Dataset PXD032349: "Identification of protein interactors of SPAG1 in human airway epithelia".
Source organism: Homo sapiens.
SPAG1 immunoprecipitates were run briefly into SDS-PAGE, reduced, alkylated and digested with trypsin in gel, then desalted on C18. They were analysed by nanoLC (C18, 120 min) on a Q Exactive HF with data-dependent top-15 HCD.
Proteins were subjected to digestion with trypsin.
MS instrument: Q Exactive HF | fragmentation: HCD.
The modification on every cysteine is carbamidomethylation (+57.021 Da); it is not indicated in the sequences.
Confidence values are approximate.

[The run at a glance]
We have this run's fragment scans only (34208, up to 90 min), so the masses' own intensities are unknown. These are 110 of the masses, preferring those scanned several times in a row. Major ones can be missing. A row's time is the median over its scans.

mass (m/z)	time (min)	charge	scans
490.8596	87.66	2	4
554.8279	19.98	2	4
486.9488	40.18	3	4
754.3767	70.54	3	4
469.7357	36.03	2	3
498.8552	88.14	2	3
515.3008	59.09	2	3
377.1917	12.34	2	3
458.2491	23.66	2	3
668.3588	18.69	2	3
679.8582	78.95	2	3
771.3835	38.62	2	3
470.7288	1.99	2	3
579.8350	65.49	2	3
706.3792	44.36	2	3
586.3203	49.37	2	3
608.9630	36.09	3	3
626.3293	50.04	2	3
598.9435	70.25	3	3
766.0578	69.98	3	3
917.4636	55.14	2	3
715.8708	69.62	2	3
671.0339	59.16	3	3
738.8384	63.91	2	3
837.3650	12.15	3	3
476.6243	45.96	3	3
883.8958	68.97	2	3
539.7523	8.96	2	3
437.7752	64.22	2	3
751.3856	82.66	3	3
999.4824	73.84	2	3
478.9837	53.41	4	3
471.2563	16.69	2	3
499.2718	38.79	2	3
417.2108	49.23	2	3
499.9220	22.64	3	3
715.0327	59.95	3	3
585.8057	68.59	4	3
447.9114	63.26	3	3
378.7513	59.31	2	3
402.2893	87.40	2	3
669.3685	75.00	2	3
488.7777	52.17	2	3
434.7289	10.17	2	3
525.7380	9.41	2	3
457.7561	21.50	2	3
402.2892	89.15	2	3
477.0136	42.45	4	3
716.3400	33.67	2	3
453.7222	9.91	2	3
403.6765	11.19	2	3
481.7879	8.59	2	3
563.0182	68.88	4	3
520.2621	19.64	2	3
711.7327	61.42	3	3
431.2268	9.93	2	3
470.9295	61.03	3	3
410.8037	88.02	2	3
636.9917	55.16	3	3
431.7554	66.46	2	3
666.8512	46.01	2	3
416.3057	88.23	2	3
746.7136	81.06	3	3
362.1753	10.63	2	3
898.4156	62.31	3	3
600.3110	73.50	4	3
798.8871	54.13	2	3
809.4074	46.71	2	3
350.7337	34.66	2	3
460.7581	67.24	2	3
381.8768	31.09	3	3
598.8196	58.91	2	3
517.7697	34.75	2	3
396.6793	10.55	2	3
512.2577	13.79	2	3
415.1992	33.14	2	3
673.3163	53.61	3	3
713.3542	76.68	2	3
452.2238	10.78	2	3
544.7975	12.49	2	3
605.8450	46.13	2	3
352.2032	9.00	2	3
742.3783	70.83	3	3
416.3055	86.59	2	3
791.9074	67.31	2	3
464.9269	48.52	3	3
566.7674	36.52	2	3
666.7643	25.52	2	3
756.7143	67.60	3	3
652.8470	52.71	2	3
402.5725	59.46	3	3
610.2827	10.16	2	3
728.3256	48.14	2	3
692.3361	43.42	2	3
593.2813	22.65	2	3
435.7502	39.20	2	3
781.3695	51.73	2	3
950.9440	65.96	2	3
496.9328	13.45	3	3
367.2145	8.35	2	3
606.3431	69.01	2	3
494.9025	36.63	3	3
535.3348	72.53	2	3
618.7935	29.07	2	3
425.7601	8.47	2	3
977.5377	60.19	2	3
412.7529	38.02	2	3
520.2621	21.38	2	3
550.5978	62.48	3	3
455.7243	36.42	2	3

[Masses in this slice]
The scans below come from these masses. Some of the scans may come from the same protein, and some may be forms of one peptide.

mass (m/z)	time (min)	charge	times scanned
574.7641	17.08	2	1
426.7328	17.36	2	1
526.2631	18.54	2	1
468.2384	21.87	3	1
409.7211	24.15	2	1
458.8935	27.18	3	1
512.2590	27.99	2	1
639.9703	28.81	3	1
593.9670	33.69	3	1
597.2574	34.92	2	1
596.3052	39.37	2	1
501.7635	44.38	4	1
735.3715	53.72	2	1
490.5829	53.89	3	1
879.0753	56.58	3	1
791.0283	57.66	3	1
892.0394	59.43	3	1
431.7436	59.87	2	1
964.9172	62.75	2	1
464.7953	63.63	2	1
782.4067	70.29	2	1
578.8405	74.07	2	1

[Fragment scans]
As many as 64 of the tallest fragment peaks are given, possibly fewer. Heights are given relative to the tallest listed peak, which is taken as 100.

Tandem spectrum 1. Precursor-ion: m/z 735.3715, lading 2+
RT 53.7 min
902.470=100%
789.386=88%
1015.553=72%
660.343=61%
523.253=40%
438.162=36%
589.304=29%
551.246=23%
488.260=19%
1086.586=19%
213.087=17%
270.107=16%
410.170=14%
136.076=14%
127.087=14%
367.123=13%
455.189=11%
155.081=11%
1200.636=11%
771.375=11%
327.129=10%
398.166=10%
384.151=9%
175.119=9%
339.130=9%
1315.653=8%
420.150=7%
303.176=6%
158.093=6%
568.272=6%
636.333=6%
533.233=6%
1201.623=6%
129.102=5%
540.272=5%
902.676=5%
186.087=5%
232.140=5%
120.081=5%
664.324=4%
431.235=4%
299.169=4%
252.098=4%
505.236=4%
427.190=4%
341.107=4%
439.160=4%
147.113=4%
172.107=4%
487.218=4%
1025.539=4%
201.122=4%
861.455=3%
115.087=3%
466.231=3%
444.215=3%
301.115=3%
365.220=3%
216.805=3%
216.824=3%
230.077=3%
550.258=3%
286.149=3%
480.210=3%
First choice: GPDNALLEATGGAAGR (secure, 99%)
Annotation:
902.47,y10
789.39,y9
1015.55,y11
660.34,y8
438.16,b5-NH3
589.30,y7
551.25,b6-NH3
488.26,y6
1086.59,y12
213.09,int PD
270.11,b3
127.09,a2
367.12,b4-NH3
455.19,b5
155.08,b2
1200.64,y13
771.38,y9-H2O
327.13,int PDN
398.17,int PDNA
384.15,b4
175.12,y1
1315.65,y14
303.18,y3
158.09,y1-NH3
568.27,b6
186.09,int NA
232.14,y2
664.32,b7-NH3
431.24,y5
299.17,int NAL
252.10,b3-H2O
301.12,int DNA
230.08,int DN
550.26,b6-H2O
286.15,y3-NH3

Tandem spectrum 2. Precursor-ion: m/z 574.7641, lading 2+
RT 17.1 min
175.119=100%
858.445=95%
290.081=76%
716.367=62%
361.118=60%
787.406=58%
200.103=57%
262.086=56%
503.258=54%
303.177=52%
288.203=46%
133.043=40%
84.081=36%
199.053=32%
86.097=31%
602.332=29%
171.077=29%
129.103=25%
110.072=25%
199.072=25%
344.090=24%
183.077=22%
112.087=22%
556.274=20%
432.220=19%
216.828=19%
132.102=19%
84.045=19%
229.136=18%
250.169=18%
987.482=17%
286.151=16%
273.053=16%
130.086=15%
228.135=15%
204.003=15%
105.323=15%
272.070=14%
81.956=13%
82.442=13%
First choice: CEAANVAEQR via the M+1 peak (secure, 99%)
Annotation:
175.12,y1
858.45,y8
290.08,b2
716.37,y6
361.12,b3
787.41,y7
262.09,a2
503.26,y4
303.18,y2
133.04,a1
602.33,y5
112.09,R-NH3 immonium
432.22,y3
84.05,E-H2O immonium
987.48,y9
286.15,y2-NH3
272.07,b2-H2O

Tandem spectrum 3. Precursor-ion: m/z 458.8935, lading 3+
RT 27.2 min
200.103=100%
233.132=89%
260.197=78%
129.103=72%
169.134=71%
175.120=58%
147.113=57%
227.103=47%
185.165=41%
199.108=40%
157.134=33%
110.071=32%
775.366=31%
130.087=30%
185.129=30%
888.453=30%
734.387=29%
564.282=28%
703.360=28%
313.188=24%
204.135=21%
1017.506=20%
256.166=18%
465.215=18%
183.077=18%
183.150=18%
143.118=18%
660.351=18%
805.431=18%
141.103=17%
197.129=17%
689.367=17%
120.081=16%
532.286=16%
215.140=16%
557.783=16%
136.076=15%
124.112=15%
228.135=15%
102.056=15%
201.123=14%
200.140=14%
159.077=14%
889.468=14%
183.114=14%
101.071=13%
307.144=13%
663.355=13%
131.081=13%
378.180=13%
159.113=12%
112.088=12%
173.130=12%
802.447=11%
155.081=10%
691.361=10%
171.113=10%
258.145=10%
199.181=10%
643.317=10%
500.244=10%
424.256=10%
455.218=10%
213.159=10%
First choice: M[Oxidation]LPEIDQNKDR (secure, 99%)
Annotation:
233.13,a2
175.12,y1
775.37,y6
888.45,y7
1017.51,y8
660.35,y5
197.13,b2-CH4SO
532.29,y4
557.78,y9++
102.06,E immonium
101.07,Q immonium
112.09,R-NH3 immonium
643.32,y5-NH3
500.24,y8-H2O++

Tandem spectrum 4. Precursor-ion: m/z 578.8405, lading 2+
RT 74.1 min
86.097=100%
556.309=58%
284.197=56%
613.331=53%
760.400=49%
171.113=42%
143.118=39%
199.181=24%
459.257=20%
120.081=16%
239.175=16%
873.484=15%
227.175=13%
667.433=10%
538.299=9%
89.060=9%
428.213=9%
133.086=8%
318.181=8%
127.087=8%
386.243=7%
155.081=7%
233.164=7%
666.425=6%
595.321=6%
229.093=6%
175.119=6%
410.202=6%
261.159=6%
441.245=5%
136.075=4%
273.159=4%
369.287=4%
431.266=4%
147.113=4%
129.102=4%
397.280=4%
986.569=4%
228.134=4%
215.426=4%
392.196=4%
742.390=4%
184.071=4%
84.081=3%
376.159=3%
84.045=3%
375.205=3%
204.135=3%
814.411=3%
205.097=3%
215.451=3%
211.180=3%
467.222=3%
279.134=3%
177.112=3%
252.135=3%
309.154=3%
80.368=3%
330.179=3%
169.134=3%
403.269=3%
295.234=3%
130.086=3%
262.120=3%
First choice: GILLFGPPGTGK (secure, 99%)
Annotation:
86.10,L/I immonium
556.31,y6
284.20,b3
613.33,y7
760.40,y8
171.11,b2
143.12,a2
199.18,int IL-CO
459.26,y5
120.08,F immonium
873.48,y9
227.18,int IL
538.30,y6-H2O
318.18,int LFG
127.09,int GP-CO
155.08,int GP
233.16,int LF-CO
595.32,y7-H2O
410.20,int PPGTG
261.16,int LF
441.25,y5-H2O
369.29,a4
431.27,int LLFG
147.11,y1
129.10,y1-H2O
397.28,b4
986.57,y10
742.39,y8-H2O
84.08,K-NH3 immonium
204.14,y2
205.10,int FG
252.14,int GPP
309.15,int GPPG
130.09,y1-NH3

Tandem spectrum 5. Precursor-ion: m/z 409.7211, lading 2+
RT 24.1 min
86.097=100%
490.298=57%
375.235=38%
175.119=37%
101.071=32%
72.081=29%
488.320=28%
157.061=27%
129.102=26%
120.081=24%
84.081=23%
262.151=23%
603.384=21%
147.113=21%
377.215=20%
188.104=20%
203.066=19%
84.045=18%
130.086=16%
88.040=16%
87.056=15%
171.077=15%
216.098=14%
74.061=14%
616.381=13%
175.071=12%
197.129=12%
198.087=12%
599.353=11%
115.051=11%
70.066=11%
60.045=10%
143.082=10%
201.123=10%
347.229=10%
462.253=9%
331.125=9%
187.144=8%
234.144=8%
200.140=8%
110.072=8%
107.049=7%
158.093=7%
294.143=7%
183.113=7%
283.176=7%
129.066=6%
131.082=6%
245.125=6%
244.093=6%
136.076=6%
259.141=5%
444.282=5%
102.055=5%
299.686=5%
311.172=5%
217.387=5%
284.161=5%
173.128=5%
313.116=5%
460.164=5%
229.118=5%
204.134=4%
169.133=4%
First choice: SDQLLSR (secure, 99%)
Annotation:
86.10,L/I immonium
375.24,y3
175.12,y1
101.07,Q immonium
488.32,y4
262.15,y2
203.07,b2
84.05,Q-NH3 immonium
88.04,D immonium
616.38,y5
175.07,a2
599.35,y5-NH3
60.05,a1
331.13,b3
158.09,y1-NH3
245.13,y2-NH3
299.69,y5-H2O++
313.12,b3-H2O

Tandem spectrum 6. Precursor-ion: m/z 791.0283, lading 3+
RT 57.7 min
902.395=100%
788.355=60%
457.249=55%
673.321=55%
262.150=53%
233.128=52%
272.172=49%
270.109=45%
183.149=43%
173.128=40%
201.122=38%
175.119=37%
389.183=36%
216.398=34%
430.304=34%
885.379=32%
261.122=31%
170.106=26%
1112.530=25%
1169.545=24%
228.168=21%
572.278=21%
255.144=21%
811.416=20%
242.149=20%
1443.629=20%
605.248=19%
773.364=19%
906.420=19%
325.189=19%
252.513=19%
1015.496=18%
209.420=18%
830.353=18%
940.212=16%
First choice: GTELDDGIQADSGPINDTDANPR (probable, 90%)
Annotation:
902.40,y8
788.36,y7
457.25,y4
673.32,y6
272.17,y2
270.11,b3-H2O
175.12,y1
885.38,y8-NH3
1112.53,y10
1169.55,y11
572.28,y5
255.14,y2-NH3
242.15,int IQ
325.19,int PIN

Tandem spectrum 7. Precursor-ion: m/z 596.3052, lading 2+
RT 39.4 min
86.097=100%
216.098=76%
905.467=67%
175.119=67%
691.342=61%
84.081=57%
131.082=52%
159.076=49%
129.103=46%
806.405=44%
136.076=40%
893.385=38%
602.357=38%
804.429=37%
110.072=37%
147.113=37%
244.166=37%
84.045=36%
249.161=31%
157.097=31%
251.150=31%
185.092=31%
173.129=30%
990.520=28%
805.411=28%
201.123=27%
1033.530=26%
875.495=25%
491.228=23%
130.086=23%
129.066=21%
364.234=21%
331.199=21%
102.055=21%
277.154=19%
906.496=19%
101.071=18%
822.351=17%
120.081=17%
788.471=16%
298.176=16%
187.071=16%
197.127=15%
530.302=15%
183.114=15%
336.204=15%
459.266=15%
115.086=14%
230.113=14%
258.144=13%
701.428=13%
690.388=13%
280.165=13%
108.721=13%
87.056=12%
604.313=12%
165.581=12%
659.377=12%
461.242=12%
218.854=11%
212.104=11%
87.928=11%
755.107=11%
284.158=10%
First choice: SAGATLSICSPK (secure, 99%)
Annotation:
86.10,L/I immonium
216.10,b3
691.34,y6
84.08,K-NH3 immonium
131.08,a2
159.08,b2
129.10,y1-H2O
804.43,y7
147.11,y1
244.17,y2
1033.53,y10
491.23,y4
130.09,y1-NH3
331.20,y3
230.11,int GAT
604.31,y5
212.10,int GAT-H2O

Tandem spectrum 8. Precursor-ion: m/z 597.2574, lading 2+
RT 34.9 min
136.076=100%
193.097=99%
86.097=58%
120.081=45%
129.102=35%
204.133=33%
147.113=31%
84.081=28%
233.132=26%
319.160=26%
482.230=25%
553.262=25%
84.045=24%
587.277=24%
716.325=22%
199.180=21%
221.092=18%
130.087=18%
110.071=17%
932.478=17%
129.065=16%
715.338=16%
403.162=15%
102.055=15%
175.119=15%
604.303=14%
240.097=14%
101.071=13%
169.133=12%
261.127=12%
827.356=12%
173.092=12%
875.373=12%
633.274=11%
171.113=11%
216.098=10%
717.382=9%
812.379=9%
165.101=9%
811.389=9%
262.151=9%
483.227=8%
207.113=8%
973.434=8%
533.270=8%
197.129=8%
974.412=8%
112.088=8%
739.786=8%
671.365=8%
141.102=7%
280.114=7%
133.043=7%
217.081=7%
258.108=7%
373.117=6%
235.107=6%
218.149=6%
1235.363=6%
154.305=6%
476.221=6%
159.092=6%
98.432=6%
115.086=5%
First choice: GYEQYAYDGK (secure, 99%)
Annotation:
136.08,Y immonium
193.10,a2
129.10,y1-H2O
204.13,y2
147.11,y1
84.08,K-NH3 immonium
319.16,y3
482.23,y4
553.26,y5
84.05,E-H2O immonium
716.33,y6
221.09,b2
130.09,y1-NH3
102.06,E immonium
101.07,Q immonium
827.36,y7-NH3
875.37,b7
973.43,y8

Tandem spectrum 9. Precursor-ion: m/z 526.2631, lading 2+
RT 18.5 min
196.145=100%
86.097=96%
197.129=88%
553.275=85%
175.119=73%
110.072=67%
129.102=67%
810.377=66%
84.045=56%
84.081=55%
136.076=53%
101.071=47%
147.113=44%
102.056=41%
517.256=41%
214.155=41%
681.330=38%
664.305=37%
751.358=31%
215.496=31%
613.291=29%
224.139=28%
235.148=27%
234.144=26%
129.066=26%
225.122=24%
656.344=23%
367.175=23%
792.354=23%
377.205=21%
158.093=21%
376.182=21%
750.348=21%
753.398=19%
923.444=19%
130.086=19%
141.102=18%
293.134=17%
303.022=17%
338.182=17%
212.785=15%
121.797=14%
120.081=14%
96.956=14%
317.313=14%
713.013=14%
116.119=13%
First choice: QLEQTNYR (secure, 99%)
Annotation:
86.10,L/I immonium
553.28,y4
175.12,y1
810.38,y6
84.05,E-H2O immonium
136.08,Y immonium
101.07,a1
102.06,E immonium
517.26,precursor-H2O++
214.16,a2
681.33,y5
664.31,y5-NH3
224.14,b2-H2O
225.12,b2-NH3
792.35,y6-H2O
158.09,y1-NH3
923.44,y7
338.18,y2

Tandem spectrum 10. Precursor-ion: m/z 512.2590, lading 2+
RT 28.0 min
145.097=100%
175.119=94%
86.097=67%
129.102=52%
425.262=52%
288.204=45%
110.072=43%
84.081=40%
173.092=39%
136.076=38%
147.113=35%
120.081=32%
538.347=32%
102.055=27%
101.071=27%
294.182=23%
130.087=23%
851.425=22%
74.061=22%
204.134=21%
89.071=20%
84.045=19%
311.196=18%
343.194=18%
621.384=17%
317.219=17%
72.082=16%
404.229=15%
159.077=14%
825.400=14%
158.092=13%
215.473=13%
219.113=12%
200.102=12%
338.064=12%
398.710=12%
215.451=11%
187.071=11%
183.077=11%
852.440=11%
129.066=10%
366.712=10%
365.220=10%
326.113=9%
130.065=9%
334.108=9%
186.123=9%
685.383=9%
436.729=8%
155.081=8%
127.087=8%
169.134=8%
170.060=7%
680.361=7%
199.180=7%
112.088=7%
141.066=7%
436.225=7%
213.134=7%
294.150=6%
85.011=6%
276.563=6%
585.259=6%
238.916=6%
First choice: TAGNSEFLGK (secure, 99%)
Annotation:
145.10,a2
86.10,L/I immonium
129.10,y1-H2O
84.08,K-NH3 immonium
173.09,b2
147.11,y1
120.08,F immonium
102.06,E immonium
130.09,y1-NH3
851.43,y8
74.06,a1
204.13,y2
84.05,E-H2O immonium
317.22,y3
186.12,y2-H2O
155.08,b2-H2O
680.36,y6

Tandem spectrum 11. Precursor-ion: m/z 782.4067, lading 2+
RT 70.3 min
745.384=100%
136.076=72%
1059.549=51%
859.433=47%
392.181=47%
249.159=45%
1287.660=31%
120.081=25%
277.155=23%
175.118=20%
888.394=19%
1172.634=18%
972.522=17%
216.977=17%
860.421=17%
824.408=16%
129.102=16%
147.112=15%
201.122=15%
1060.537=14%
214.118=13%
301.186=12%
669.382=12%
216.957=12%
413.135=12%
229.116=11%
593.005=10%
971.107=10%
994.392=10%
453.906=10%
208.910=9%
First choice: YLDLSLNPSGEVTR (secure, 99%)
Annotation:
745.38,y7
136.08,Y immonium
1059.55,y10
859.43,y8
392.18,b3
249.16,a2
1287.66,y12
277.16,b2
175.12,y1
1172.63,y11
972.52,y9
1060.54,b10

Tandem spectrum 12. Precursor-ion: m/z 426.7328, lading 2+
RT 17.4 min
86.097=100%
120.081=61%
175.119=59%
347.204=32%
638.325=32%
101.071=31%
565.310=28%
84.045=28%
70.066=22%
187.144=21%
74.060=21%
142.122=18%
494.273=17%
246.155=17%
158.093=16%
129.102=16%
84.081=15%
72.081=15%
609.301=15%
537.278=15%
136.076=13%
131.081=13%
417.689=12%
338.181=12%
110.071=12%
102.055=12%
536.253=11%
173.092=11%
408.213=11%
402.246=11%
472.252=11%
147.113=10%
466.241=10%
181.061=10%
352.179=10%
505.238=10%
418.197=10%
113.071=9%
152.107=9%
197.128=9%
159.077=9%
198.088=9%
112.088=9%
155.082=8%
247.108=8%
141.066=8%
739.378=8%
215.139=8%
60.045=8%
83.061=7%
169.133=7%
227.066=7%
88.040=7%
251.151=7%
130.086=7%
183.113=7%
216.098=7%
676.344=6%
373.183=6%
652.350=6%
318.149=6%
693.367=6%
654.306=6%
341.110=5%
First choice: LTTAQYR (secure, 99%)
Annotation:
86.10,L/I immonium
175.12,y1
638.33,y5
101.07,Q immonium
84.05,Q-NH3 immonium
187.14,a2
74.06,T immonium
158.09,y1-NH3
537.28,y4
136.08,Y immonium
338.18,y2
466.24,y3
197.13,b2-H2O
112.09,R-NH3 immonium
739.38,y6
215.14,b2

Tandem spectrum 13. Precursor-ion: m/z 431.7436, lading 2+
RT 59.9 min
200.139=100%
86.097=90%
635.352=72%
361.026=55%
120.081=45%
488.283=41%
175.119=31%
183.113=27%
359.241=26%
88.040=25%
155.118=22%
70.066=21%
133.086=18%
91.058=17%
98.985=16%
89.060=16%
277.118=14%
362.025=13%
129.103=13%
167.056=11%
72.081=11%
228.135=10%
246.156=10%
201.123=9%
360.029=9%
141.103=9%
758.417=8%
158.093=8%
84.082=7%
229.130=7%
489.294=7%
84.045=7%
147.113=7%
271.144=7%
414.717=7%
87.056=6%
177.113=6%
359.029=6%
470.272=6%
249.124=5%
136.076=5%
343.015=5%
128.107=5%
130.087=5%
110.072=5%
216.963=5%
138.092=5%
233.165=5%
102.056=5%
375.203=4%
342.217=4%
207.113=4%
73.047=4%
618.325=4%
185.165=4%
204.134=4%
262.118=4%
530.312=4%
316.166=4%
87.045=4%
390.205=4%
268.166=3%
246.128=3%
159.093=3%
First choice: NLFELAR (favoured, 80%); none of these (outside chance, 20%)
Annotation:
200.14,a2
86.10,L/I immonium
635.35,y5
120.08,F immonium
488.28,y4
175.12,y1
359.24,y3
277.12,int FE
228.14,b2
246.16,y2
158.09,y1-NH3
229.13,y2-NH3
84.05,E-H2O immonium
87.06,a1
470.27,y4-H2O
249.12,int FE-CO
102.06,E immonium
375.20,b3
342.22,y3-NH3
618.33,y5-NH3
390.21,int LFE

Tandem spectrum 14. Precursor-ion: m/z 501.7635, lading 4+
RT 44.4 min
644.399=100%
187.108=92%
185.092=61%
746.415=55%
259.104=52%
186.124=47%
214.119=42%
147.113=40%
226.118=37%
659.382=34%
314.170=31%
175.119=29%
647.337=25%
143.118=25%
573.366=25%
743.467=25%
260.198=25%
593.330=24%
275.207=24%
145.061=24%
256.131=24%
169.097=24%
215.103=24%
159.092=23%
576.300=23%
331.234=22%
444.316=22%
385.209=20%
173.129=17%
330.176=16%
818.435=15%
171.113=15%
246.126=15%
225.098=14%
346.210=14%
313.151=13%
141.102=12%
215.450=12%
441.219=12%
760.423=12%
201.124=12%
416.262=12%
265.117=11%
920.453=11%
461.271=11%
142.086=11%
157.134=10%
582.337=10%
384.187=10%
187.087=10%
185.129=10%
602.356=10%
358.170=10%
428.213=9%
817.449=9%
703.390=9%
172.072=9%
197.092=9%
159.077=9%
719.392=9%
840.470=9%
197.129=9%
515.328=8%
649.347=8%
First choice: DVVNVYEPQLQHHVAQK (secure, 99%)
Annotation:
187.11,a2
147.11,y1
314.17,b3
593.33,y10++
215.10,b2
346.21,y3
920.45,b16-H2O++
582.34,y5
428.21,b4
197.09,b2-H2O
719.39,y6
Apparently also in the isolation window: SGNVAELALK [z=2] - b2 145.06, b3 259.10, y2 260.20, y3 331.23, b4 358.17, y4 444.32, y5 573.37, y6 644.40, y7 743.47

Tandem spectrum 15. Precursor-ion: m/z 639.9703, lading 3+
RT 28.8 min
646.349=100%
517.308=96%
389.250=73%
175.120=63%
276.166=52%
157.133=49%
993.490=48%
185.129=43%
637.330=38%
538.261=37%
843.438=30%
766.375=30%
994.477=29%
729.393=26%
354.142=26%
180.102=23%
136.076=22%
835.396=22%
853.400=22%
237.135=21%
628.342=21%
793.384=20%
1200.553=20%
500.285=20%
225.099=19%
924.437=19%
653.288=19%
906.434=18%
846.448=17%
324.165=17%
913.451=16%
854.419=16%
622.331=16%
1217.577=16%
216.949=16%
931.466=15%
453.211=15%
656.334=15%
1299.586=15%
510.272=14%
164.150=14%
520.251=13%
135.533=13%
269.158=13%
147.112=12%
First choice: LAESHVESASNM[Oxidation]EQLTR (secure, 99%)
Annotation:
646.35,y5
517.31,y4
389.25,y3
175.12,y1
276.17,y2
157.13,a2
185.13,b2
637.33,b6
538.26,b5
766.38,b7
994.48,y8
729.39,y6-CH4SO
354.14,int ESH
835.40,b8-H2O
853.40,b8
237.14,int HV
628.34,y5-H2O
793.38,y6
500.29,y4-NH3
225.10,int SH
924.44,b9
906.43,b9-H2O
324.17,int SHV
1217.58,y11-CH4SO
453.21,int ESHV
520.25,b5-H2O

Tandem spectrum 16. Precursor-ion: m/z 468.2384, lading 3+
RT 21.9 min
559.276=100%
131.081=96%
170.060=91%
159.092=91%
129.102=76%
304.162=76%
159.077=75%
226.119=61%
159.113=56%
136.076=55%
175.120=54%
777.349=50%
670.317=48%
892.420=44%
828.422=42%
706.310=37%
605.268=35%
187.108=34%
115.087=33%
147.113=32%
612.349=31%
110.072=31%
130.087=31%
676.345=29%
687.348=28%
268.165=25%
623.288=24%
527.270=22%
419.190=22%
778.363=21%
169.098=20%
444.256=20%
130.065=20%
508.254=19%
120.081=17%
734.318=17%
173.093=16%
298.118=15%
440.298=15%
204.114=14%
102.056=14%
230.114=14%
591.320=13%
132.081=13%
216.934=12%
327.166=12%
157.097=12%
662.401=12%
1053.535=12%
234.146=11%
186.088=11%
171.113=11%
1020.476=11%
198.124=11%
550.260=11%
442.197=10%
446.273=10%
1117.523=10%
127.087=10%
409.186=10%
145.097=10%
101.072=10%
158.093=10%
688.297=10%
First choice: VSVPQTDM[Oxidation]RPEK (secure, 99%)
Annotation:
559.28,y9++
129.10,y1-H2O
159.11,a2
892.42,y7
828.42,y7-CH4SO
187.11,b2
147.11,y1
612.35,y5-CH4SO
130.09,y1-NH3
676.35,y5
268.17,b3-H2O
527.27,y9-CH4SO++
169.10,b2-H2O
102.06,E immonium
327.17,int PQT
1053.54,y9-CH4SO
1020.48,y8
550.26,y9-H2O++
442.20,int PQTD
1117.52,y9
101.07,Q immonium
Apparently also in the isolation window: SAATWDER [z=2] - b2 159.08, y1 175.12, b3 230.11, y2 304.16, y3 419.19, y4 605.27, y6 777.35

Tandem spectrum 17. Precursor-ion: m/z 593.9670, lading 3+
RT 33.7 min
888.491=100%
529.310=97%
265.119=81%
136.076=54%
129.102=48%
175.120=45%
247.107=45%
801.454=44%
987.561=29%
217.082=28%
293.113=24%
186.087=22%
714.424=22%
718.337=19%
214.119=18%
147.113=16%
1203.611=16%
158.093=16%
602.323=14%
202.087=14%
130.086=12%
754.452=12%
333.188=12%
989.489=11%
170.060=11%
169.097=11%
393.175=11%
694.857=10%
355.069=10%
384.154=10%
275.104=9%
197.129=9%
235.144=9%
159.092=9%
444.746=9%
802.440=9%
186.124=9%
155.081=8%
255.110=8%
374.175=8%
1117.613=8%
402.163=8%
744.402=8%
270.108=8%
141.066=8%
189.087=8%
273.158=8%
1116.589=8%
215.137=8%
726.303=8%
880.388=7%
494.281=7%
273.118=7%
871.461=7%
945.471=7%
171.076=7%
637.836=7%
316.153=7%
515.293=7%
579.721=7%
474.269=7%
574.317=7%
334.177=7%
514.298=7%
First choice: EYVNASEVSSGKPVSAR (secure, 99%)
Annotation:
888.49,y9
529.31,y5
265.12,a2
136.08,Y immonium
175.12,y1
801.45,y8
987.56,y10
217.08,int SE
293.11,b2
186.09,int NA
714.42,y7
214.12,int VN
1203.61,y12
158.09,y1-NH3
602.32,y12++
333.19,y3
694.86,y14++
275.10,b2-H2O
197.13,int PV
444.75,y9++
186.12,int GK
255.11,int NAS-H2O
374.18,b3-H2O
402.16,int NASE
744.40,y15++
189.09,int SE-CO
1116.59,y11
494.28,y10++
273.12,int NAS
871.46,y9-NH3
637.84,y13++

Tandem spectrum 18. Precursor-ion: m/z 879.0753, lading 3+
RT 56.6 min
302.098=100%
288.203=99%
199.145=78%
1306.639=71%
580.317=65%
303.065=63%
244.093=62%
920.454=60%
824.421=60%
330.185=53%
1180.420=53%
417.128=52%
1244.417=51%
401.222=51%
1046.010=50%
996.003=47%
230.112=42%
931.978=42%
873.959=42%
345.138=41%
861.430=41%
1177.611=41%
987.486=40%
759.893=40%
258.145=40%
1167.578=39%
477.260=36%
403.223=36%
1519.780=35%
First choice: DGEDQTQDVELVETRPAGDGTFQK (probable, 90%)
Annotation:
302.10,b3
1306.64,y12
580.32,y5
244.09,int DQ
920.45,y9
824.42,y15++
417.13,b4
1046.01,y19++
230.11,int QT
873.96,y16++
1177.61,y11
759.89,y14++
258.15,y2-NH3
1167.58,y21++

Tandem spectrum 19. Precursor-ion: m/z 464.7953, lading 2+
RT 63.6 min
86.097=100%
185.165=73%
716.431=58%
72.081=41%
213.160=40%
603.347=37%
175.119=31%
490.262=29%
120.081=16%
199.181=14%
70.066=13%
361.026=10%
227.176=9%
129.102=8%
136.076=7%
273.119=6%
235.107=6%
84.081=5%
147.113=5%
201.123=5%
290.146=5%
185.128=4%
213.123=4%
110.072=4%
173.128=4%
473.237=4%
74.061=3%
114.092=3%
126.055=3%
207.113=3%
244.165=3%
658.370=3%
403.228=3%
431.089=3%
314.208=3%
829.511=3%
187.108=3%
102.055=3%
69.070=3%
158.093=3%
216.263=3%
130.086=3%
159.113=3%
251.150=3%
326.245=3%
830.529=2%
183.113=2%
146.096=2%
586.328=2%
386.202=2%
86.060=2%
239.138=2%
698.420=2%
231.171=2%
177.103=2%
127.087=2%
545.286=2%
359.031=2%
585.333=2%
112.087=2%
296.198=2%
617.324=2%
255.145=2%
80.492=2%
First choice: VIILSLDR (secure, 99%)
Annotation:
86.10,L/I immonium
185.17,a2
716.43,y6
72.08,V immonium
213.16,b2
603.35,y5
175.12,y1
490.26,y4
199.18,int II-CO
227.18,int II
273.12,y2-NH3
201.12,int LS
290.15,y2
173.13,int LS-CO
473.24,y4-NH3
403.23,y3
314.21,int ILS
829.51,y7
158.09,y1-NH3
326.25,b3
183.11,int LS-H2O
386.20,y3-NH3
698.42,y6-H2O
585.33,y5-H2O
112.09,R-NH3 immonium
296.20,int ILS-H2O

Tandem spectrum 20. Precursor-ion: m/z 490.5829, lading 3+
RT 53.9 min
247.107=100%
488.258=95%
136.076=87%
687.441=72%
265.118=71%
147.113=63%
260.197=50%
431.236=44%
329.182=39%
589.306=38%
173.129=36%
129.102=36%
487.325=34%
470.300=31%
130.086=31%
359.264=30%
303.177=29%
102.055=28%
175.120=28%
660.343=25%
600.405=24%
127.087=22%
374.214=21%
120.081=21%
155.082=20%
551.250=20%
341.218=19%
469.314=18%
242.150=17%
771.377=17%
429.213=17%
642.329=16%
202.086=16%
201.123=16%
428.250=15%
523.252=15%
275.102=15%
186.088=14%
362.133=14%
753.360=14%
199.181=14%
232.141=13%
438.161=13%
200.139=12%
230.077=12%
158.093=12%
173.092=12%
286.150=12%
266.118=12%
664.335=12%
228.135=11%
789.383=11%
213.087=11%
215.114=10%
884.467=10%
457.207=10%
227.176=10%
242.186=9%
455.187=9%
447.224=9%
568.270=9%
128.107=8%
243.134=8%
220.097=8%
The same neutral mass as scan 1, at another charge and at about the same time. The peaks in common include that scan's y1, y2, y3, y5, y6, y7, y8 and y9.
First choice: GPDNALLEATGGAAGR (secure, 99%)
Annotation:
488.26,y6
431.24,y5
589.31,y7
303.18,y3
102.06,E immonium
175.12,y1
660.34,y8
127.09,a2
374.21,y4
155.08,b2
551.25,b6-NH3
771.38,y9-H2O
642.33,y8-H2O
186.09,int GGA
232.14,y2
438.16,b5-NH3
158.09,y1-NH3
286.15,y3-NH3
664.34,b7-NH3
789.38,y9
215.11,y2-NH3
884.47,y10-H2O
455.19,b5
568.27,b6

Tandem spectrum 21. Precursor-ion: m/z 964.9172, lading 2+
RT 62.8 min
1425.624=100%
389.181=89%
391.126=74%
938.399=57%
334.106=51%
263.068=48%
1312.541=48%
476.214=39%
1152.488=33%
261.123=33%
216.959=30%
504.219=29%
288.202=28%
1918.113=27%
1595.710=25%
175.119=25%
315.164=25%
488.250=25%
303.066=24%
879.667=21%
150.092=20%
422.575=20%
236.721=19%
First choice: M[Oxidation]DAGIICDVCTCELQK (probable, 90%)
Annotation:
1425.62,y11
391.13,b4
938.40,y7
334.11,b3
263.07,b2
1312.54,y10
476.21,a5
1152.49,y9
504.22,b5
1595.71,y13

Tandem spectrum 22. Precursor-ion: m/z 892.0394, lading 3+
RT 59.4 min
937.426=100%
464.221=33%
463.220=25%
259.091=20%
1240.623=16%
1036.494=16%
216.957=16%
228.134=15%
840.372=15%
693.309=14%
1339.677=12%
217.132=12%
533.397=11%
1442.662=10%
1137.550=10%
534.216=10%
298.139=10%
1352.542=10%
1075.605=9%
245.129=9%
First choice: SSTSGDTEEEEEEEVVPFSSDEQK (uncertain, 60%); none of these (uncertain, 40%)
Annotation:
937.43,y8
1036.49,y9
840.37,y7
693.31,y6
534.22,int PFSSD

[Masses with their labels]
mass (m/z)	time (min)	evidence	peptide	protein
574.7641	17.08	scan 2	CEAANVAEQR via the M+1 peak	HLA-G
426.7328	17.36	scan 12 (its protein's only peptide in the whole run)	LTTAQYR	P4HA1 (or a close relative) (rests on one peptide)
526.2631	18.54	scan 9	QLEQTNYR	MYD88
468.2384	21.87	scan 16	VSVPQTDM[Oxidation]RPEK	ITGB4
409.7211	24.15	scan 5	SDQLLSR	LAMC2
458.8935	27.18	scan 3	M[Oxidation]LPEIDQNKDR	EIF4G2
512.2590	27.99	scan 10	TAGNSEFLGK	EIF4G2
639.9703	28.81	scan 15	LAESHVESASNM[Oxidation]EQLTR	LAMC2
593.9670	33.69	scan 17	EYVNASEVSSGKPVSAR	ZNF185
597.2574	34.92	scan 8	GYEQYAYDGK	HLA-G
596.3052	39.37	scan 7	SAGATLSICSPK	TRIM25
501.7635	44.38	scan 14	DVVNVYEPQLQHHVAQK	UAP1
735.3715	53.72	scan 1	GPDNALLEATGGAAGR	KCTD10
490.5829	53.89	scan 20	GPDNALLEATGGAAGR	KCTD10
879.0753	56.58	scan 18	DGEDQTQDVELVETRPAGDGTFQK	HLA-G
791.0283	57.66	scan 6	GTELDDGIQADSGPINDTDANPR	CASP7
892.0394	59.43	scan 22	SSTSGDTEEEEEEEVVPFSSDEQK (uncertain)	ZNF185, if the peptide is right
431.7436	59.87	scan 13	NLFELAR (uncertain)	VPS4A, if the peptide is right
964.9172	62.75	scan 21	M[Oxidation]DAGIICDVCTCELQK	ITGB4
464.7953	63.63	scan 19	VIILSLDR	EIF4G2
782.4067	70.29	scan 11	YLDLSLNPSGEVTR	ALCAM
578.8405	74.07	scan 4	GILLFGPPGTGK	VPS4A (or a close relative)

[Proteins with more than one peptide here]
- Scans 2, 8 and 18: 3 peptides of HLA class I histocompatibility antigen, alpha chain G (HLA-G, P17693). These scans cover residues 136-145, 171-180 and 244-267 of its 338 residues.
- Scans 3, 10 and 19: 3 peptides of Eukaryotic translation initiation factor 4 gamma 2 (EIF4G2, P78344). These scans cover residues 32-41, 585-592 and 704-714 of its 907 residues.
- Scans 5 and 15: 2 peptides of Laminin subunit gamma-2 (LAMC2, Q13753). These scans cover residues 764-780 and 920-926 of its 1193 residues.
- Scans 16 and 21: 2 peptides of Integrin beta-4 (ITGB4, P16144). These scans cover residues 178-189 and 446-461 of its 1822 residues.